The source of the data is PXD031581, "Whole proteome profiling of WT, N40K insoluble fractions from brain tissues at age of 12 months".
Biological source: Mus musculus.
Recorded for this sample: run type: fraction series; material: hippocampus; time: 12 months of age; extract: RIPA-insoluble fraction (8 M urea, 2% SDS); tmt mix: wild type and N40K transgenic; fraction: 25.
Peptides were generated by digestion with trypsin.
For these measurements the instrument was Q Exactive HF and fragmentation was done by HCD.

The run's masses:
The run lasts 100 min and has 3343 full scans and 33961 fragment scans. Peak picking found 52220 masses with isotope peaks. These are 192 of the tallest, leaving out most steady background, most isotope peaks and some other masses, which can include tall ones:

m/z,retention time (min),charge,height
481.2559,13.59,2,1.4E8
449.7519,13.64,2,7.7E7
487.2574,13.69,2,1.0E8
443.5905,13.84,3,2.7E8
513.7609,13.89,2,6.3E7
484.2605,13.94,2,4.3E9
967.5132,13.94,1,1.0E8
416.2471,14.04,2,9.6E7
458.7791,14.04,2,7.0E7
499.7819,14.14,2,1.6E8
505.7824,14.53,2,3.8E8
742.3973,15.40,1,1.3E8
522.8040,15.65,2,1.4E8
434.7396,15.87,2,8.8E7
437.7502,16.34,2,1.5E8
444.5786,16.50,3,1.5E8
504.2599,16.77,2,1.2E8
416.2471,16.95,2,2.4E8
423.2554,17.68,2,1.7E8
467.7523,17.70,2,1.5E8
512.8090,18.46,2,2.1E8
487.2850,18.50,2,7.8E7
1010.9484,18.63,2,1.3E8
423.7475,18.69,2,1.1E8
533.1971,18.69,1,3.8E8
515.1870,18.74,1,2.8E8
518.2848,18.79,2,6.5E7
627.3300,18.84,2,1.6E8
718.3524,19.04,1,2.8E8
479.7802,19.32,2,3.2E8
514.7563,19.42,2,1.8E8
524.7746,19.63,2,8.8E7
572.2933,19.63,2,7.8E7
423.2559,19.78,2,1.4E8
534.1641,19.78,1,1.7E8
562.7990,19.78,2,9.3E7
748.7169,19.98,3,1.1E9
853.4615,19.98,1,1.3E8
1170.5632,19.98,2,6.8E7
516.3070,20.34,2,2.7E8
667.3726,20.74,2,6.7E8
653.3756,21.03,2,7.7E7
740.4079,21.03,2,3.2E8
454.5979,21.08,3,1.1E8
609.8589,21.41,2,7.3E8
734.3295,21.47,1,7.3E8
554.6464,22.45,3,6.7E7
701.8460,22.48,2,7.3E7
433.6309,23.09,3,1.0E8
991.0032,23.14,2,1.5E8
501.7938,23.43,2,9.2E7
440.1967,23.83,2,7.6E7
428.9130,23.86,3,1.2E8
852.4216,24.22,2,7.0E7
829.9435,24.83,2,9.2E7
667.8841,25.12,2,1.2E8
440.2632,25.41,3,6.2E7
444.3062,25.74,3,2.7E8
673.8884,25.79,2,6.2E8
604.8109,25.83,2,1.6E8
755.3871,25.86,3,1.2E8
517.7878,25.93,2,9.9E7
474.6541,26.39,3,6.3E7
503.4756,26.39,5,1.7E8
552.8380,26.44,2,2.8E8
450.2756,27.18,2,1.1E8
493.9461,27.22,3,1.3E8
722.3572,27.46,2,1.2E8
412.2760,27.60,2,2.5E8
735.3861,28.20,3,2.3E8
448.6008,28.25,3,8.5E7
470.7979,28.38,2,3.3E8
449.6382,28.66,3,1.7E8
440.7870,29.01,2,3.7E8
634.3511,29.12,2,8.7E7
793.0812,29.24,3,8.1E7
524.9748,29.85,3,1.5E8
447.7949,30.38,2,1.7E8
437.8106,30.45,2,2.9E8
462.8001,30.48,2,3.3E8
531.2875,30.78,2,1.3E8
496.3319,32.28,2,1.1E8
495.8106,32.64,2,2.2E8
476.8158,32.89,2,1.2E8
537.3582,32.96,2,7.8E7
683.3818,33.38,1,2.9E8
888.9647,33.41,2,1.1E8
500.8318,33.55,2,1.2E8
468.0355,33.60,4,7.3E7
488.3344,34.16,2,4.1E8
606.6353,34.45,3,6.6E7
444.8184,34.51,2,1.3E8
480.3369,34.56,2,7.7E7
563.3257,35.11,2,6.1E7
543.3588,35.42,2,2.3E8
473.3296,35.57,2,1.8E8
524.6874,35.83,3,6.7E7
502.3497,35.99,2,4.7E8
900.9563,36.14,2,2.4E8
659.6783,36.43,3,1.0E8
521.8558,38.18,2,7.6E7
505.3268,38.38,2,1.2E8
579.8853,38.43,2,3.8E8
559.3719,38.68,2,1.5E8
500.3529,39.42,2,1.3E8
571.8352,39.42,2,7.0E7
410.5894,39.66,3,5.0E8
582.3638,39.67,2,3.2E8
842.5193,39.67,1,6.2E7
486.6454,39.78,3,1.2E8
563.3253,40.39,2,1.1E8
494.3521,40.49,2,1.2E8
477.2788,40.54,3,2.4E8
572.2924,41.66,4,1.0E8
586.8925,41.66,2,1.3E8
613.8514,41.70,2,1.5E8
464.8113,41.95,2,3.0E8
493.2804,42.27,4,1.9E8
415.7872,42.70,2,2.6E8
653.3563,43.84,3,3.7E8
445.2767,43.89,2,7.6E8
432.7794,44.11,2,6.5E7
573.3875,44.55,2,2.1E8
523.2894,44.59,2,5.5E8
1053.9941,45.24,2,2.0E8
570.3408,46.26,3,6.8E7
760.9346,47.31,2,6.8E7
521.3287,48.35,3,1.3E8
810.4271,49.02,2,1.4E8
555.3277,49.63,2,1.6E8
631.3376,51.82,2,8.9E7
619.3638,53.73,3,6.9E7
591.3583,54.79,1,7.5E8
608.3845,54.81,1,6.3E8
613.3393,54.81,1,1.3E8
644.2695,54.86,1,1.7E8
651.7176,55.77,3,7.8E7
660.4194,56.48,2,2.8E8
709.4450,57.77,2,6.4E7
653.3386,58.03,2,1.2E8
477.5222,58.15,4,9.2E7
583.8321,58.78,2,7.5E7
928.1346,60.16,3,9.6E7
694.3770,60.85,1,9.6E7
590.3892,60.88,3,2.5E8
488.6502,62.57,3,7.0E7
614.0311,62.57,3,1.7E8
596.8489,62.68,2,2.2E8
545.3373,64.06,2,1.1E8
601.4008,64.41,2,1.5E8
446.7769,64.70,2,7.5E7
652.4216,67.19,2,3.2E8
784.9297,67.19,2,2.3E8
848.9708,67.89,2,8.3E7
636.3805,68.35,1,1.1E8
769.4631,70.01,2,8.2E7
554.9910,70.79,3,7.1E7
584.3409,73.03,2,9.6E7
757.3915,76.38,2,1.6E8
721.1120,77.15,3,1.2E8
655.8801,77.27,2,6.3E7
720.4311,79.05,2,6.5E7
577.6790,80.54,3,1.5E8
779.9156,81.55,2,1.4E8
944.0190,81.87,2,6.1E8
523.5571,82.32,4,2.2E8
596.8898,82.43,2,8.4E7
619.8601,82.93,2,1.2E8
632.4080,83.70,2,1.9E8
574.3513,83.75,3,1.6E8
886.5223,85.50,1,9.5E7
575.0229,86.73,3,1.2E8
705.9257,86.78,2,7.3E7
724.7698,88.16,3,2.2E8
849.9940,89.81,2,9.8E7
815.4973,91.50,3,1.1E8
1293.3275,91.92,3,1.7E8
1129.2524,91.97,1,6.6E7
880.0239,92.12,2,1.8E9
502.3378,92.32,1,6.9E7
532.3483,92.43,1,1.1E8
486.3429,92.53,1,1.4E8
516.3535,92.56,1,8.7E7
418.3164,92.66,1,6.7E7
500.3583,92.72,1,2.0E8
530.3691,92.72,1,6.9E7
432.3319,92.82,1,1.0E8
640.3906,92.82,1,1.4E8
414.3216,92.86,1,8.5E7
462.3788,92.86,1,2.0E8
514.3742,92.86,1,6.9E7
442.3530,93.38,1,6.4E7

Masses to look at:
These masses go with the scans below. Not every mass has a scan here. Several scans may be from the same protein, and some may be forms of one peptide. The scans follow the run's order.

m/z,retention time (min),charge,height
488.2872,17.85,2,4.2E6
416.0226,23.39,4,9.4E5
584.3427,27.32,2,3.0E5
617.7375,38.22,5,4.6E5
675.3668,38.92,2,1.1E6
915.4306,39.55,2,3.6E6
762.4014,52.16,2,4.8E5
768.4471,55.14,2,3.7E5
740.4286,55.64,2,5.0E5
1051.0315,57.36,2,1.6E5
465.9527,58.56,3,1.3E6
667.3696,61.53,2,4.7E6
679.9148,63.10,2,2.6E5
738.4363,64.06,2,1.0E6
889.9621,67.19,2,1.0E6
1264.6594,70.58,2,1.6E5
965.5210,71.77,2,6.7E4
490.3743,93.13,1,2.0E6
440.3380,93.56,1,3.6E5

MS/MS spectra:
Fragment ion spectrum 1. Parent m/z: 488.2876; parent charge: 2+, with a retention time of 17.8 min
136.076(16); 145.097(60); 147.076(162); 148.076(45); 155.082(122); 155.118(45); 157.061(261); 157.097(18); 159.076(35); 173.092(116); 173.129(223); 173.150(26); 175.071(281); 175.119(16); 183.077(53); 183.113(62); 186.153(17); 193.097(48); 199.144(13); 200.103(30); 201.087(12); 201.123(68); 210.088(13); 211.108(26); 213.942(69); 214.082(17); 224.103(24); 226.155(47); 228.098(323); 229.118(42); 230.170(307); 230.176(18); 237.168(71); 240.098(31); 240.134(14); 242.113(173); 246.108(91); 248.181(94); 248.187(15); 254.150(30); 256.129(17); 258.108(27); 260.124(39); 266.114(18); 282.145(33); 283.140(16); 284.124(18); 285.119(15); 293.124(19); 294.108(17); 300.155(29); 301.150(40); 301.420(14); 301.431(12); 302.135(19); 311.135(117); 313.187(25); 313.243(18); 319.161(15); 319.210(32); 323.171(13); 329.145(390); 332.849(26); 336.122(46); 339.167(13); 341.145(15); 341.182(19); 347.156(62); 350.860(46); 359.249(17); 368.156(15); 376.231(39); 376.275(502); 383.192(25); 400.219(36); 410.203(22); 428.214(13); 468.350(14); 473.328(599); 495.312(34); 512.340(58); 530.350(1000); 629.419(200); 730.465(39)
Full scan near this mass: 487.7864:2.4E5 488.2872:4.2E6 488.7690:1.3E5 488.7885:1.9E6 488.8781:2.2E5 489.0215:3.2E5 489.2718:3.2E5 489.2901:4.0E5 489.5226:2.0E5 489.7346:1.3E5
Proposed sequence: SSATVGPK[TMT6plex]
Match probability: 99%
Source protein: Histone H2AX (H2ax, P27661)
Assigned peaks: 376.275: y1, 473.328: y2, 530.350: y3, 629.419: y4, 730.465: y5, 175.071: b2, 246.108: b3, 347.156: b4, 359.249: y1-NH3, 512.340: y3-H2O, 157.061: b2-H2O, 228.098: b3-H2O, 329.145: b4-H2O, 428.214: b5-H2O, 147.076: a2, 319.161: a4, 145.097: internal AT-CO, 155.082: internal GP, 157.097: internal VG, 159.076: internal SA, 173.092: internal AT, 173.129: internal TV-CO, 183.113: internal TV-H2O, 201.123: internal TV, 242.113: internal SAT-H2O, 254.150: internal VGP, 260.124: internal SAT, 230.170: whole tag

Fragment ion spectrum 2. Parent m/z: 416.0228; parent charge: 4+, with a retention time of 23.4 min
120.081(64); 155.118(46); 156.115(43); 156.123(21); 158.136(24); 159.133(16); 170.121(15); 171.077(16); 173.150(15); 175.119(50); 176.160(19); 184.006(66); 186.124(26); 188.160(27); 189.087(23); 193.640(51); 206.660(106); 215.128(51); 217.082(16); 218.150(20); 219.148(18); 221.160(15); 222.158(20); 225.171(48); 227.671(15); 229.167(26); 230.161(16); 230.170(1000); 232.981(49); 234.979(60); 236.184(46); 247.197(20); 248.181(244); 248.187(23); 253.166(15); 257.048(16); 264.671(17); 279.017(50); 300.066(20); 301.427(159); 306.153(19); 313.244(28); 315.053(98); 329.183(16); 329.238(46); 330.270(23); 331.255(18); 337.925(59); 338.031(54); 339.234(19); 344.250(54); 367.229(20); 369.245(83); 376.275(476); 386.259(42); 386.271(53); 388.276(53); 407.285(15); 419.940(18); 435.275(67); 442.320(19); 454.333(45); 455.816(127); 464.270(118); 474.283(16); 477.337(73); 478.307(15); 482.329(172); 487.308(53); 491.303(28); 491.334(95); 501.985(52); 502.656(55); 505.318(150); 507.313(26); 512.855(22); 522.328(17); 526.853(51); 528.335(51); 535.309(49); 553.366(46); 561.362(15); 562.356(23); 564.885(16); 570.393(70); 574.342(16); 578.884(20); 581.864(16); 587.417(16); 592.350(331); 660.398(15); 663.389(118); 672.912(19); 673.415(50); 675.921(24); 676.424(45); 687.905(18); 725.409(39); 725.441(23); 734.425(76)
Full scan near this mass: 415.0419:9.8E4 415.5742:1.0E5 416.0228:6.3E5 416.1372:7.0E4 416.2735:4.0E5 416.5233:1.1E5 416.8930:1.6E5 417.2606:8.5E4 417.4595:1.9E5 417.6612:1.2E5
Proposed sequence: [TMT6plex]-RIAK[TMT6plex]AASEK[TMT6plex]
Match probability: 99%
Source protein: Alpha-enolase (Eno1, P17182)
Assigned peaks: 376.275: y1, 505.318: y2, 253.166: y2^2, 592.350: y3, 663.389: y4, 734.425: y5, 581.864: y7^2, 386.271: b1, 193.640: b1^2, 570.393: b3, 578.884: b7^2, 386.259: b7^3, 487.308: y2-H2O, 574.342: y3-H2O, 482.329: b2-NH3, 553.366: b3-NH3, 455.816: b4-NH3^2, 491.334: b5-NH3^2, 526.853: b6-NH3^2, 230.170: whole tag

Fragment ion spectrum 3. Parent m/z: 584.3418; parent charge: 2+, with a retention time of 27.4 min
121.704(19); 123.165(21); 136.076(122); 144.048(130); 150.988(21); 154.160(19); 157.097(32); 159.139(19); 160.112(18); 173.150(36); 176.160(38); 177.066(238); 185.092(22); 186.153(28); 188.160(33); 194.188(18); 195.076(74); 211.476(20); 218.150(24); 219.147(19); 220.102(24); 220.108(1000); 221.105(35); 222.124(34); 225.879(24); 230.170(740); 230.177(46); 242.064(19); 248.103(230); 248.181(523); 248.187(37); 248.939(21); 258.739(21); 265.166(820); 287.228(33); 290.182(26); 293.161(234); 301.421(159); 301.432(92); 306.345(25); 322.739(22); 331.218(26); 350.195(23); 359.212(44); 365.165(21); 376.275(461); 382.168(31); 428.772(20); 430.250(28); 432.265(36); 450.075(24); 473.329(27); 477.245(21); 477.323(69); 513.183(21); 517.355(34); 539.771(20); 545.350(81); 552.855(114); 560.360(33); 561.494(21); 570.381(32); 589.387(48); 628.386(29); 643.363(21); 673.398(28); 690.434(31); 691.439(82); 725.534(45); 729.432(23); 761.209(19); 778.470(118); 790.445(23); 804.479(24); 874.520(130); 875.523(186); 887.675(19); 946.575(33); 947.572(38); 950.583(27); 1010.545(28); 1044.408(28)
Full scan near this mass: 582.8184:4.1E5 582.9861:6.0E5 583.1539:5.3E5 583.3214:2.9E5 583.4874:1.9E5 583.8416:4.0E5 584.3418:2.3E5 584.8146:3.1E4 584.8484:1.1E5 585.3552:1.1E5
Proposed sequence: not identified

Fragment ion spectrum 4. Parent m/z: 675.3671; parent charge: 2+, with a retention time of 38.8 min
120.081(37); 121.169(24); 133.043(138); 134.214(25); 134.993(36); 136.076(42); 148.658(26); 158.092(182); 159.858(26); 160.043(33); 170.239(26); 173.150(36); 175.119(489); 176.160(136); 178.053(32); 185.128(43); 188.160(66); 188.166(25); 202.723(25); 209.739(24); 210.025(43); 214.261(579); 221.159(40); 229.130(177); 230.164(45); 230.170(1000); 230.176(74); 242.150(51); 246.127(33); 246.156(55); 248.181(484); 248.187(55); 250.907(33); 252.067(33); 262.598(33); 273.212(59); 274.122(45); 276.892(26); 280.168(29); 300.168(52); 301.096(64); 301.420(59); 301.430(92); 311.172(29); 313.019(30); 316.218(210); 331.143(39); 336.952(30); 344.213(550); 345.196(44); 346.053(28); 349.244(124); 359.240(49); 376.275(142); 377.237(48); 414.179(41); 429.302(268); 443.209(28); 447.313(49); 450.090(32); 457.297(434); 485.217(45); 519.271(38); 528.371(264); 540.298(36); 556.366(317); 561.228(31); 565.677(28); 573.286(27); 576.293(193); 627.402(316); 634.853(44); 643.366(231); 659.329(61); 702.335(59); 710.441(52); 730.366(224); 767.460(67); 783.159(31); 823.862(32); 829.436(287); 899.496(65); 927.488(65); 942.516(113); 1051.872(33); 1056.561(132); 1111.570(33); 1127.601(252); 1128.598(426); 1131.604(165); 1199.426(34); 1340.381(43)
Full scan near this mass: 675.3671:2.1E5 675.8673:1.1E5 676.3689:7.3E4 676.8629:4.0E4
Proposed sequence: [TMT6plex]-NLVAM[Oxidation]GC[Carbamidomethyl]LAR
Match probability: 99%
Source protein: Immunoglobulin heavy constant mu (Ighm, P01872)
Assigned peaks: 175.119: y1, 246.156: y2, 359.240: y3, 519.271: y4, 576.293: y5, 344.213: b1, 457.297: b2, 556.366: b3, 627.402: b4, 158.092: y1-NH3, 229.130: y2-NH3, 659.329: y6-CH4SO, 730.366: y7-CH4SO, 829.436: y8-CH4SO, 942.516: y9-CH4SO, 710.441: b5-CH4SO, 767.460: b6-CH4SO, 927.488: b7-CH4SO, 316.218: a1, 429.302: a2, 528.371: a3, 643.366: prec-CH4SO^2, 331.143: internal GC[Carbamidomethyl]L, 133.043: immonium C(cam), 230.170: whole tag

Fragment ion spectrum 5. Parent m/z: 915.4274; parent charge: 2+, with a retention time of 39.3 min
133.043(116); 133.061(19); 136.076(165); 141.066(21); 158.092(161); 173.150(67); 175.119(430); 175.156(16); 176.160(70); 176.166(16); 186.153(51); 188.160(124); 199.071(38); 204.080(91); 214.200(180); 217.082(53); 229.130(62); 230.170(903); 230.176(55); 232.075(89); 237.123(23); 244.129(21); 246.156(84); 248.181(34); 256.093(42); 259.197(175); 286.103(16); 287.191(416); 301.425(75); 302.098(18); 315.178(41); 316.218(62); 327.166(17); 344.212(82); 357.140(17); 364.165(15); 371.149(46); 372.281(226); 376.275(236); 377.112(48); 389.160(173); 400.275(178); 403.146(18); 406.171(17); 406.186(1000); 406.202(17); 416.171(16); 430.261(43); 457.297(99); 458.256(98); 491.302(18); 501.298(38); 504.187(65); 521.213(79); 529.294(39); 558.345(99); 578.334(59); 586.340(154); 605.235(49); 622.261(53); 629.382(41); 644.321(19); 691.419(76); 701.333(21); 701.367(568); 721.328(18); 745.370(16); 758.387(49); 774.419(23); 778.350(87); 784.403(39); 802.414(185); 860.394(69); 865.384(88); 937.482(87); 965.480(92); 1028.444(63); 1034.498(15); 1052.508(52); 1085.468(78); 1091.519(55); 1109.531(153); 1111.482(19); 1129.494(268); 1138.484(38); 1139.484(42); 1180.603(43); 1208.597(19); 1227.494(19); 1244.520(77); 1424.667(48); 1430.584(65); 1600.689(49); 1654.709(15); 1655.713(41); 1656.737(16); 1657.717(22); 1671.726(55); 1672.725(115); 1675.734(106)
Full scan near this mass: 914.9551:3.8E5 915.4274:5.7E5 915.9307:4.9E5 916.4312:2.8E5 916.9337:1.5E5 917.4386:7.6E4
Proposed sequence: [TMT6plex]-GLGEDTYSGVTDC[Carbamidomethyl]AR
Match probability: 90%
Source protein: Mitochondrial glutamate carrier 2 (Slc25a18, Q9DB41)
Assigned peaks: 175.119: y1, 246.156: y2, 406.186: y3, 521.213: y4, 622.261: y5, 721.328: y6, 778.350: y7, 865.384: y8, 1028.444: y9, 1129.494: y10, 1244.520: y11, 1430.584: y13, 287.191: b1, 400.275: b2, 457.297: b3, 586.340: b4, 701.367: b5, 802.414: b6, 965.480: b7, 1052.508: b8, 1109.531: b9, 1208.597: b10, 1424.667: b12, 158.092: y1-NH3, 229.130: y2-NH3, 389.160: y3-NH3, 504.187: y4-NH3, 605.235: y5-NH3, 1111.482: y10-H2O, 1227.494: y11-NH3, 784.403: b6-H2O, 1034.498: b8-H2O, 1091.519: b9-H2O, 259.197: a1, 372.281: a2, 558.345: a4, 774.419: a6, 937.482: a7, 1180.603: a10, 199.071: internal DT-H2O, 204.080: internal C[Carbamidomethyl]A-CO, 217.082: internal DT, 232.075: internal C[Carbamidomethyl]A, 244.129: internal SGV, 302.098: internal GED, 377.112: internal TDC[Carbamidomethyl], 403.146: internal GEDT, 133.043: immonium C(cam), 136.076: immonium Y, 230.170: whole tag

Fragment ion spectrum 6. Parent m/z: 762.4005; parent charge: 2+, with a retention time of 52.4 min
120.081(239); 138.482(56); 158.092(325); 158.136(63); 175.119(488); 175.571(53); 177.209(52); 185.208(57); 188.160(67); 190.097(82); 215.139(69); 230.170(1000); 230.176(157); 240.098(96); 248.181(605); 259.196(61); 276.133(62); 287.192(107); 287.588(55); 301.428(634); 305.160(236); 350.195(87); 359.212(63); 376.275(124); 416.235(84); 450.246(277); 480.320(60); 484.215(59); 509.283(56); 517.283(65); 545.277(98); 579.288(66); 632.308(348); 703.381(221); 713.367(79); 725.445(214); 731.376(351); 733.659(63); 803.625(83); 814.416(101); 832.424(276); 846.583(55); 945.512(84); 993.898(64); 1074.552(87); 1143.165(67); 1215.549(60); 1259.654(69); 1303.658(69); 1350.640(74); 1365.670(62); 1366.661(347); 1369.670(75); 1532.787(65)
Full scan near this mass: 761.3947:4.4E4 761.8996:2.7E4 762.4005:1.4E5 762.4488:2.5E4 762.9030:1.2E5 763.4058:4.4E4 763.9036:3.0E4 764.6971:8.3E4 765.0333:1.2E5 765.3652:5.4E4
Proposed sequence: [TMT6plex]-GEESVTLEQFR
Match probability: 99%
Source protein: Zinc finger ZZ-type and EF-hand domain-containing protein 1 (Zzef1, Q5SSH7)
Assigned peaks: 175.119: y1, 450.246: y3, 579.288: y4, 287.192: b1, 416.235: b2, 545.277: b3, 632.308: b4, 731.376: b5, 832.424: b6, 945.512: b7, 1074.552: b8, 158.092: y1-NH3, 305.160: y2-NH3, 713.367: b5-H2O, 814.416: b6-H2O, 259.196: a1, 517.283: a3, 703.381: a5, 120.081: immonium F, 230.170: whole tag

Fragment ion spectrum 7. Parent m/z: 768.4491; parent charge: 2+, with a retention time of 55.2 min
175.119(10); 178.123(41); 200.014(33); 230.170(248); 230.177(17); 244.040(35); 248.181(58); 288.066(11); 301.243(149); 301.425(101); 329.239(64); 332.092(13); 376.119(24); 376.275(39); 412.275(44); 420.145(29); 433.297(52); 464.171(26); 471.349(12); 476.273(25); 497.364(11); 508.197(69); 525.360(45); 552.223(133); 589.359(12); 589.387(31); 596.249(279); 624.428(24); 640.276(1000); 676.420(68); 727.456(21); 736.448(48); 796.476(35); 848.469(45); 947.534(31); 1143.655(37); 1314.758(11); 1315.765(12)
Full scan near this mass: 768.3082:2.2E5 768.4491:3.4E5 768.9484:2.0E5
Proposed sequence: [TMT6plex]-VM[Oxidation]LVGDSGVGK[TMT6plex]
Match probability: 99%
Source protein: Ras-related protein Rab-26 (Rab26, Q504M8)
Assigned peaks: 376.275: y1, 433.297: y2, 589.387: y4, 676.420: y5, 848.469: y7, 947.534: y8, 329.239: b1, 476.273: b2, 589.359: b3, 1143.655: y10-CH4SO, 412.275: b2-CH4SO, 525.360: b3-CH4SO, 624.428: b4-CH4SO, 796.476: b6-CH4SO, 301.243: a1, 736.448: prec-CH4SO^2, 230.170: whole tag

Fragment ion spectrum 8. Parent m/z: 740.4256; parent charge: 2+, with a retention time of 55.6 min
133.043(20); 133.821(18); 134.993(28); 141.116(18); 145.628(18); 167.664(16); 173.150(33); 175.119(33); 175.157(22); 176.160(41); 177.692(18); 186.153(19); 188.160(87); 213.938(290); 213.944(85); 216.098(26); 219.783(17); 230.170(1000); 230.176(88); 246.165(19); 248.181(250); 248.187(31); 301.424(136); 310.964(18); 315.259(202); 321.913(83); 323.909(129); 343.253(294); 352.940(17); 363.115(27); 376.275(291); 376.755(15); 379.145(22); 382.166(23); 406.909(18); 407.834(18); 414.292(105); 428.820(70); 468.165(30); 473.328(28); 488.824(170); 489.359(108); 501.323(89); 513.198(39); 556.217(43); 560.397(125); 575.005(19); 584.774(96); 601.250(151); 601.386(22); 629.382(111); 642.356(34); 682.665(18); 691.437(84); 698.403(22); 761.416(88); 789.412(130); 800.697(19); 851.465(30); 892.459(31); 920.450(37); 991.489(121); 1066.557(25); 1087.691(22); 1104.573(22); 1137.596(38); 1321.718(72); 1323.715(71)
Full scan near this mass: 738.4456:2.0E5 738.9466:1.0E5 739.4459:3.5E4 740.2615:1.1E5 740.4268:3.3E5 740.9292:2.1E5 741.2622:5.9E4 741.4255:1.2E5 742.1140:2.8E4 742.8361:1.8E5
Proposed sequence: [TMT6plex]-LASQC[Carbamidomethyl]MALK[TMT6plex]
Match probability: 99%
Source protein: Zinc finger ZZ-type and EF-hand domain-containing protein 1 (Zzef1, Q5SSH7)
Assigned peaks: 376.275: y1, 489.359: y2, 560.397: y3, 691.437: y4, 851.465: y5, 1066.557: y7, 1137.596: y8, 343.253: b1, 414.292: b2, 501.323: b3, 629.382: b4, 789.412: b5, 920.450: b6, 991.489: b7, 1104.573: b8, 315.259: a1, 473.328: a3, 601.386: a4, 761.416: a5, 892.459: a6, 363.115: internal C[Carbamidomethyl]MA, 133.043: immonium C(cam), 230.170: whole tag

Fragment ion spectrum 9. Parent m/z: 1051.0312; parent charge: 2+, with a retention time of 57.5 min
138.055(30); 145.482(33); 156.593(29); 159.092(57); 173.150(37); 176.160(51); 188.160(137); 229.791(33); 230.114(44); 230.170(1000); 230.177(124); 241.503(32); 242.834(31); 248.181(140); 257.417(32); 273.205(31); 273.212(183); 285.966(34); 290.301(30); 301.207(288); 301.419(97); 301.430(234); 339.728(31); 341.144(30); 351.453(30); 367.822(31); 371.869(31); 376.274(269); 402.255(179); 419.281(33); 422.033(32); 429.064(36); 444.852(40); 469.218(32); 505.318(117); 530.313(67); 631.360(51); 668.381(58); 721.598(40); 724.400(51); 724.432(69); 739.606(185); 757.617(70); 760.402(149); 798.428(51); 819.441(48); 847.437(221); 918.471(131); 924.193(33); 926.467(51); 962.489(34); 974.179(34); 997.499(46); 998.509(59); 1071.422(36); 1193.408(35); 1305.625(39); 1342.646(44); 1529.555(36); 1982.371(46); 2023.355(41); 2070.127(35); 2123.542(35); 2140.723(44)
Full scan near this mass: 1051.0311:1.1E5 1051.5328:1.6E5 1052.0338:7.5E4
Proposed sequence: [TMT6plex]-ATQTESAWAEEYEK[TMT6plex]
Match probability: 99%
Source protein: Protein FAM117B (Fam117b, Q3U3E2)
Assigned peaks: 376.274: y1, 505.318: y2, 668.381: y3, 926.467: y5, 997.499: y6, 301.207: b1, 402.255: b2, 530.313: b3, 631.360: b4, 760.402: b5, 847.437: b6, 918.471: b7, 273.212: a1, 819.441: a6, 159.092: immonium W, 230.170: whole tag

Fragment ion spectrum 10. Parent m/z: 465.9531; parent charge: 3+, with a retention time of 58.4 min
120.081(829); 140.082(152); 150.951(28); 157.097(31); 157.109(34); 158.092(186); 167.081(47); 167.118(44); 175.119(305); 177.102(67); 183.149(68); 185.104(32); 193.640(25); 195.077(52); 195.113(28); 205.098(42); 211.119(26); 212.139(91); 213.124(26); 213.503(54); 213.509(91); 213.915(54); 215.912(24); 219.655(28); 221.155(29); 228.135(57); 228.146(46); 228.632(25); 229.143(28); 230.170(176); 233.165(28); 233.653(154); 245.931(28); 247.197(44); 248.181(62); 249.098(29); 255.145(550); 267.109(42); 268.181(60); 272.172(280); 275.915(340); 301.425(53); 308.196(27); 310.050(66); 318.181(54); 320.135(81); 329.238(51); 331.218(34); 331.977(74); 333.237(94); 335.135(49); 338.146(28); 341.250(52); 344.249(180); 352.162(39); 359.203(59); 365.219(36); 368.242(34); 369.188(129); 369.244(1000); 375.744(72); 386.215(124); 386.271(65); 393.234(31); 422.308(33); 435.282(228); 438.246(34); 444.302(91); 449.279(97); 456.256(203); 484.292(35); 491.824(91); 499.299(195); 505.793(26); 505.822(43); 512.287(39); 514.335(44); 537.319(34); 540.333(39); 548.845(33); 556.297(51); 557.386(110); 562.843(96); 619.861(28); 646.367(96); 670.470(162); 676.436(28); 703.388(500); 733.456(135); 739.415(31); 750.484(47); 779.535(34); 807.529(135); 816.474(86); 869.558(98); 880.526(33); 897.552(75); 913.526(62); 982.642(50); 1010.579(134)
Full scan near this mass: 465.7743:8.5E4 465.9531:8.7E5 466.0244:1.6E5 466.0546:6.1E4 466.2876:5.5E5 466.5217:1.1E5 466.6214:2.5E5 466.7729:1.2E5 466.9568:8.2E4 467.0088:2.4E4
Proposed sequence: [TMT6plex]-LIC[Carbamidomethyl]PAILNPR
Match probability: 85%
Source protein: Ras GTPase-activating protein 1 (Rasa1, E9PYG6)
Assigned peaks: 175.119: y1, 272.172: y2, 386.215: y3, 499.299: y4, 897.552: b6, 157.109: y1-H2O, 158.092: y1-NH3, 255.145: y2-NH3, 369.188: y3-NH3, 230.170: whole tag
Probable co-eluting peptide: [TMT6plex]-TIIIHHEAIFPSPR, charge 4, m/z 465.77; its peaks: 359.203: y3, 444.302: b2, 456.256: y4, 557.386: b3, 670.470: b4, 807.529: b5

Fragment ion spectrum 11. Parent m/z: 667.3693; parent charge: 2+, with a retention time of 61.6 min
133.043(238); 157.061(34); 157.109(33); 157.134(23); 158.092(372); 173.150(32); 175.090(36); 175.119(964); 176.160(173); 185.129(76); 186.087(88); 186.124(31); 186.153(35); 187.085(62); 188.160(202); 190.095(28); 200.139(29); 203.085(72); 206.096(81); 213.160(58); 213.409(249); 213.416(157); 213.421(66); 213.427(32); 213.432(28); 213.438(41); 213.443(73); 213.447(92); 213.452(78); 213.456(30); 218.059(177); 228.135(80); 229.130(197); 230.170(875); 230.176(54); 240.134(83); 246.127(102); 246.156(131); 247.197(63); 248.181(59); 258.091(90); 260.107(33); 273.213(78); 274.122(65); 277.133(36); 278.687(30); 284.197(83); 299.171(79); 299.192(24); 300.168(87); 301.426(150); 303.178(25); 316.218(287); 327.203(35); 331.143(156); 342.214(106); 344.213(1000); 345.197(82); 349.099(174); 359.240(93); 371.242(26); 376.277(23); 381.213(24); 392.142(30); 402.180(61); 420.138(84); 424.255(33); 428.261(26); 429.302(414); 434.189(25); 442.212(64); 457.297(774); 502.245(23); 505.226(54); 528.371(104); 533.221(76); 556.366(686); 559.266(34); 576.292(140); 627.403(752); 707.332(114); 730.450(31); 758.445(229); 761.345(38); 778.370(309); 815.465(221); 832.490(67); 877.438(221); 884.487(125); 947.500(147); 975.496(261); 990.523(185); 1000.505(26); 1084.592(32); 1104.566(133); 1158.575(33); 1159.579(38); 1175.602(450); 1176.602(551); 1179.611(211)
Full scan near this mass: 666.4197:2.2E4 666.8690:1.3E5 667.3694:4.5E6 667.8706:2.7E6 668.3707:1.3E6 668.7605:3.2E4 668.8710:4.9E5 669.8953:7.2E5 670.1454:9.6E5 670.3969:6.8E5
Compared with scan 4, the neutral mass is about 16.00 Da lighter. Shared peaks include that scan's b1, b2, b3, b4, y1, y2, y3 and y5.
Proposed sequence: [TMT6plex]-NLVAMGC[Carbamidomethyl]LAR
Match probability: 99%
Source protein: Immunoglobulin heavy constant mu (Ighm, P01872)
Assigned peaks: 175.119: y1, 246.156: y2, 359.240: y3, 576.292: y5, 707.332: y6, 778.370: y7, 877.438: y8, 990.523: y9, 344.213: b1, 457.297: b2, 556.366: b3, 627.403: b4, 758.445: b5, 815.465: b6, 975.496: b7, 157.109: y1-H2O, 158.092: y1-NH3, 229.130: y2-NH3, 342.214: y3-NH3, 502.245: y4-NH3, 559.266: y5-NH3, 761.345: y7-NH3, 316.218: a1, 429.302: a2, 528.371: a3, 730.450: a5, 947.500: a7, 157.134: internal LA-CO, 175.090: internal AM-CO, 185.129: internal LA, 203.085: internal AM, 213.160: internal LV, 218.059: internal GC[Carbamidomethyl], 246.127: internal C[Carbamidomethyl]L-CO, 260.107: internal AMG, 274.122: internal C[Carbamidomethyl]L, 284.197: internal LVA, 331.143: internal GC[Carbamidomethyl]L, 349.099: internal MGC[Carbamidomethyl], 402.180: internal GC[Carbamidomethyl]LA, 420.138: internal AMGC[Carbamidomethyl], 133.043: immonium C(cam), 230.170: whole tag

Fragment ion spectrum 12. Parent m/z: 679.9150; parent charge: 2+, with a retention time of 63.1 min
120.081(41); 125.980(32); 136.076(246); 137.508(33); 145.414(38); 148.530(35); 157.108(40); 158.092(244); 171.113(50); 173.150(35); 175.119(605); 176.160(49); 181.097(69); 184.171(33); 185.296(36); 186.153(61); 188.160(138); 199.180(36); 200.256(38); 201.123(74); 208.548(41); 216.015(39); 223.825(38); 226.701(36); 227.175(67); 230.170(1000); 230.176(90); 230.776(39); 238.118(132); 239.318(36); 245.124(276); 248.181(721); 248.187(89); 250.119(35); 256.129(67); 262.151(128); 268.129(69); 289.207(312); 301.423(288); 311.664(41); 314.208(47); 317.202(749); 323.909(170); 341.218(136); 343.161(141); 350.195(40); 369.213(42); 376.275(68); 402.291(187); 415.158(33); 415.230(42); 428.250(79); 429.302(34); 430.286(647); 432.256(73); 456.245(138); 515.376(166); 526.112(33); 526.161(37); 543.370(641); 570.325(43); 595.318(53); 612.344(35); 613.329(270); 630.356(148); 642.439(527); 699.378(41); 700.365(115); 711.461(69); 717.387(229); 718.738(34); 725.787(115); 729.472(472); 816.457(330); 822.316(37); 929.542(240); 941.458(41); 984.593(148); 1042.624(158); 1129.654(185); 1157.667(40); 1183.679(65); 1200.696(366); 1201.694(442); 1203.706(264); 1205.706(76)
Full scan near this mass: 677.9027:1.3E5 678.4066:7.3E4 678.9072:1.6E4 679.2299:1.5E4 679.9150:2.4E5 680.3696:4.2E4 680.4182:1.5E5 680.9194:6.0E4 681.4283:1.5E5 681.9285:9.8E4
Proposed sequence: [TMT6plex]-SILVSPTGLSR
Match probability: 99%
Source protein: Ribosomal RNA processing protein 1 homolog B (Rrp1b, Q91YK2)
Assigned peaks: 175.119: y1, 262.151: y2, 432.256: y4, 630.356: y6, 717.387: y7, 816.457: y8, 929.542: y9, 1042.624: y10, 317.202: b1, 430.286: b2, 543.370: b3, 642.439: b4, 729.472: b5, 984.593: b8, 157.108: y1-H2O, 158.092: y1-NH3, 245.124: y2-NH3, 415.230: y4-NH3, 612.344: y6-H2O, 613.329: y6-NH3, 699.378: y7-H2O, 700.365: y7-NH3, 350.195: y7-H2O^2, 711.461: b5-H2O, 289.207: a1, 402.291: a2, 515.376: a3, 171.113: internal GL, 199.180: internal IL-CO, 201.123: internal LS, 227.175: internal IL, 238.118: internal PTG-H2O, 256.129: internal PTG, 343.161: internal SPTG, 369.213: internal PTGL, 456.245: internal PTGLS, 230.170: whole tag

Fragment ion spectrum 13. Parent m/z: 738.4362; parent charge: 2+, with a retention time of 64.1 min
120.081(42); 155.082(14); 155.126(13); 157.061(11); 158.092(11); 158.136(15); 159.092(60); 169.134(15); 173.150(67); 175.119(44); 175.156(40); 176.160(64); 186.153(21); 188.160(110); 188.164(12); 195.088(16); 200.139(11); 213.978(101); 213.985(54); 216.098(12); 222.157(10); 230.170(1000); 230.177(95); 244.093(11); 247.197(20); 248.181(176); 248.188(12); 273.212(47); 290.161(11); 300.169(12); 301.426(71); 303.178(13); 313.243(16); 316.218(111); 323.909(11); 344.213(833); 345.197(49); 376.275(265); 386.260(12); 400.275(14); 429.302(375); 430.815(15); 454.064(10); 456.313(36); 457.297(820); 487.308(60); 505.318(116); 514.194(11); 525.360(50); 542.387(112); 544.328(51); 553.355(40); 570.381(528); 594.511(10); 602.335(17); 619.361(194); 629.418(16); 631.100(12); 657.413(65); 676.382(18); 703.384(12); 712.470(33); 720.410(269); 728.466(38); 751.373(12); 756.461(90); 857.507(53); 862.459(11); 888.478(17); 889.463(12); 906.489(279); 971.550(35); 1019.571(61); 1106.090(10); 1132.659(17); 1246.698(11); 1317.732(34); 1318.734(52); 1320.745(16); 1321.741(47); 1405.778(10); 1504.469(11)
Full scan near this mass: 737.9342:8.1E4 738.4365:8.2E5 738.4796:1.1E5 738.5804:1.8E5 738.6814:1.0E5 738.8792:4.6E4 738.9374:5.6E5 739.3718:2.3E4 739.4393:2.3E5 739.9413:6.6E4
Proposed sequence: [TMT6plex]-NLIWTNEK[TMT6plex]
Match probability: 99%
Source protein: Synaptotagmin-12 (Syt12, Q920N7)
Assigned peaks: 376.275: y1, 505.318: y2, 619.361: y3, 720.410: y4, 906.489: y5, 1019.571: y6, 1132.659: y7, 344.213: b1, 457.297: b2, 570.381: b3, 756.461: b4, 857.507: b5, 971.550: b6, 487.308: y2-H2O, 602.335: y3-NH3, 703.384: y4-NH3, 888.478: y5-H2O, 889.463: y5-NH3, 553.355: b3-NH3, 316.218: a1, 429.302: a2, 542.387: a3, 728.466: a4, 216.098: internal TN, 244.093: internal NE, 300.169: internal IW, 159.092: immonium W, 230.170: whole tag

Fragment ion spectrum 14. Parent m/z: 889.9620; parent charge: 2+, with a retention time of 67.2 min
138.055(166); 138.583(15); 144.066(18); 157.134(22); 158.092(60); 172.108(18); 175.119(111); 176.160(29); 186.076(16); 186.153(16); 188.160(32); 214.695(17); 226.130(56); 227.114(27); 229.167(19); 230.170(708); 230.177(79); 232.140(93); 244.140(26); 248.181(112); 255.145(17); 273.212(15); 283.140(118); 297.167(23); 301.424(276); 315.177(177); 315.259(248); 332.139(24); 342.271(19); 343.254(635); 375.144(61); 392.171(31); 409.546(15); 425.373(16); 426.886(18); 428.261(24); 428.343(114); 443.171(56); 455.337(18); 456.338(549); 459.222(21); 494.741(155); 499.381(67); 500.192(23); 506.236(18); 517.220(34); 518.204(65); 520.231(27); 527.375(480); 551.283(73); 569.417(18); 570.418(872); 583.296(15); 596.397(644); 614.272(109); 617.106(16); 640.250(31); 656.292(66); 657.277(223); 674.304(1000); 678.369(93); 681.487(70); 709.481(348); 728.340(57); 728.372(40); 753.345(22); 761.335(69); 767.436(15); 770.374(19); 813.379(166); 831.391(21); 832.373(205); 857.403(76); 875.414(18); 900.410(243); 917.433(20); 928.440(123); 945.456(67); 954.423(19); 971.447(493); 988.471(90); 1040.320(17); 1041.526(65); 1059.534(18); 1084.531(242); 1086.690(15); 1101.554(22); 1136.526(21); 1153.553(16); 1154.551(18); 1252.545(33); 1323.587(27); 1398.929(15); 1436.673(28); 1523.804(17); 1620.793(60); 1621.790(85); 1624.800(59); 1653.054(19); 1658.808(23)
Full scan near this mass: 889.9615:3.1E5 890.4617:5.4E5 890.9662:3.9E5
Proposed sequence: [TMT6plex]-LLAC[Trioxidation]IASRPGQC[Carbamidomethyl]GR
Match probability: 90%
Source protein: Small ribosomal subunit protein eS8 (Rps8, P62242)
Assigned peaks: 175.119: y1, 232.140: y2, 392.171: y3, 520.231: y4, 674.304: y6, 917.433: y8, 459.222: y8^2, 988.471: y9, 494.741: y9^2, 1101.554: y10, 551.283: y10^2, 1252.545: y11, 1323.587: y12, 1436.673: y13, 343.254: b1, 456.338: b2, 527.375: b3, 678.369: b4, 158.092: y1-NH3, 375.144: y3-NH3, 657.277: y6-NH3, 813.379: y7-NH3, 900.410: y8-NH3, 971.447: y9-NH3, 1084.531: y10-NH3, 315.259: a1, 428.343: a2, 499.381: a3, 226.130: internal SR-H2O, 244.140: internal SR, 283.140: internal PGQ, 297.167: internal ASR-H2O, 315.177: internal ASR, 428.261: internal IASR, 443.171: internal PGQC[Carbamidomethyl], 500.192: internal PGQC[Carbamidomethyl]G, 230.170: whole tag

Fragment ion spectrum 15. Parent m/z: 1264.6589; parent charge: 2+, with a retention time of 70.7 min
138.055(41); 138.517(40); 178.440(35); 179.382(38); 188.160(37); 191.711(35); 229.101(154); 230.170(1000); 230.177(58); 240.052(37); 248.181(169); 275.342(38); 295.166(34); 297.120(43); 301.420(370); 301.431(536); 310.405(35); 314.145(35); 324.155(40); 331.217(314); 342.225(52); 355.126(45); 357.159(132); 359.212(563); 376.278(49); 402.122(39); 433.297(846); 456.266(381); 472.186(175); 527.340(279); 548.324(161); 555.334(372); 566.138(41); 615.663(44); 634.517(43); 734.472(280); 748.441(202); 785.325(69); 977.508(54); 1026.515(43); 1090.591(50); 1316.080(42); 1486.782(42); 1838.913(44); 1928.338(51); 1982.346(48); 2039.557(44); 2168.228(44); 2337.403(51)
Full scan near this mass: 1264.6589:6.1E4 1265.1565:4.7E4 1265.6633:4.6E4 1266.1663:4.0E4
Proposed sequence: [TMT6plex]-EPVPMQDQGQVLNDTVDGK[TMT6plex]
Match probability: 99%
Source protein: Ras GTPase-activating protein 1 (Rasa1, E9PYG6)
Assigned peaks: 376.278: y1, 433.297: y2, 548.324: y3, 748.441: y5, 977.508: y7, 1090.591: y8, 359.212: b1, 456.266: b2, 555.334: b3, 1026.515: b7, 331.217: a1, 527.340: a3, 229.101: internal PM, 314.145: internal QGQ, 357.159: internal PMQ, 472.186: internal PMQD, 230.170: whole tag

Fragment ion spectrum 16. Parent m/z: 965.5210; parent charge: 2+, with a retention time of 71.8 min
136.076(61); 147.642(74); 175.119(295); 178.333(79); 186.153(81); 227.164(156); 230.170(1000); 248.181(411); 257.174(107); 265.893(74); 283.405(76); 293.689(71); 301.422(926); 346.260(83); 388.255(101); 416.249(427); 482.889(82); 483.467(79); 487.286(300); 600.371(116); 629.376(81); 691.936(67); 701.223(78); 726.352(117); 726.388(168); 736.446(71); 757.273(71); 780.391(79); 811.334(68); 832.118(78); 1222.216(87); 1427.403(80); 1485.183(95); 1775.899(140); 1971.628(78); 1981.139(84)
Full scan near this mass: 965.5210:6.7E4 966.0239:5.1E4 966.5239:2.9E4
Proposed sequence: none found

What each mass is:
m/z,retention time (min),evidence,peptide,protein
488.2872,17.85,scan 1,SSATVGPK[TMT6plex],H2ax
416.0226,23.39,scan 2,[TMT6plex]-RIAK[TMT6plex]AASEK[TMT6plex],Eno1
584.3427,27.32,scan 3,not assigned,-
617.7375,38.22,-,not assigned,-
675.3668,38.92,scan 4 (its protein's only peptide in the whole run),[TMT6plex]-NLVAM[Oxidation]GC[Carbamidomethyl]LAR,Ighm (rests on one peptide)
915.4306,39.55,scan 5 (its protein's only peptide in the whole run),[TMT6plex]-GLGEDTYSGVTDC[Carbamidomethyl]AR,Slc25a18 (rests on one peptide)
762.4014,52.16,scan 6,[TMT6plex]-GEESVTLEQFR,Zzef1
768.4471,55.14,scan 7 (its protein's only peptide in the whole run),[TMT6plex]-VM[Oxidation]LVGDSGVGK[TMT6plex],Rab26 (rests on one peptide)
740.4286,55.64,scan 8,[TMT6plex]-LASQC[Carbamidomethyl]MALK[TMT6plex],Zzef1
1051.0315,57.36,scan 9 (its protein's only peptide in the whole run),[TMT6plex]-ATQTESAWAEEYEK[TMT6plex],Fam117b (rests on one peptide)
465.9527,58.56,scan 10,[TMT6plex]-LIC[Carbamidomethyl]PAILNPR,Rasa1
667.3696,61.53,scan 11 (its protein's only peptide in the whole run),[TMT6plex]-NLVAMGC[Carbamidomethyl]LAR,Ighm (rests on one peptide)
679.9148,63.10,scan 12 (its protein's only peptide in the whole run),[TMT6plex]-SILVSPTGLSR,Rrp1b (rests on one peptide)
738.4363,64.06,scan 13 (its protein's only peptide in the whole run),[TMT6plex]-NLIWTNEK[TMT6plex],Syt12 (rests on one peptide)
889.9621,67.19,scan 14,[TMT6plex]-LLAC[Trioxidation]IASRPGQC[Carbamidomethyl]GR,Rps8
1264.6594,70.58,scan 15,[TMT6plex]-EPVPMQDQGQVLNDTVDGK[TMT6plex],Rasa1
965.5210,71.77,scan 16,not assigned,-
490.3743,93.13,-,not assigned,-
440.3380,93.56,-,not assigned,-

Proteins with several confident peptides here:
- Scans 6 and 8: 2 peptides of Zinc finger ZZ-type and EF-hand domain-containing protein 1 (Zzef1, Q5SSH7). These scans cover residues 91-101 and 1217-1225 of its 2924 residues.
- Scans 10 and 15: 2 peptides of Ras GTPase-activating protein 1 (Rasa1, E9PYG6). These scans cover residues 430-448 and 895-904 of its 1038 residues.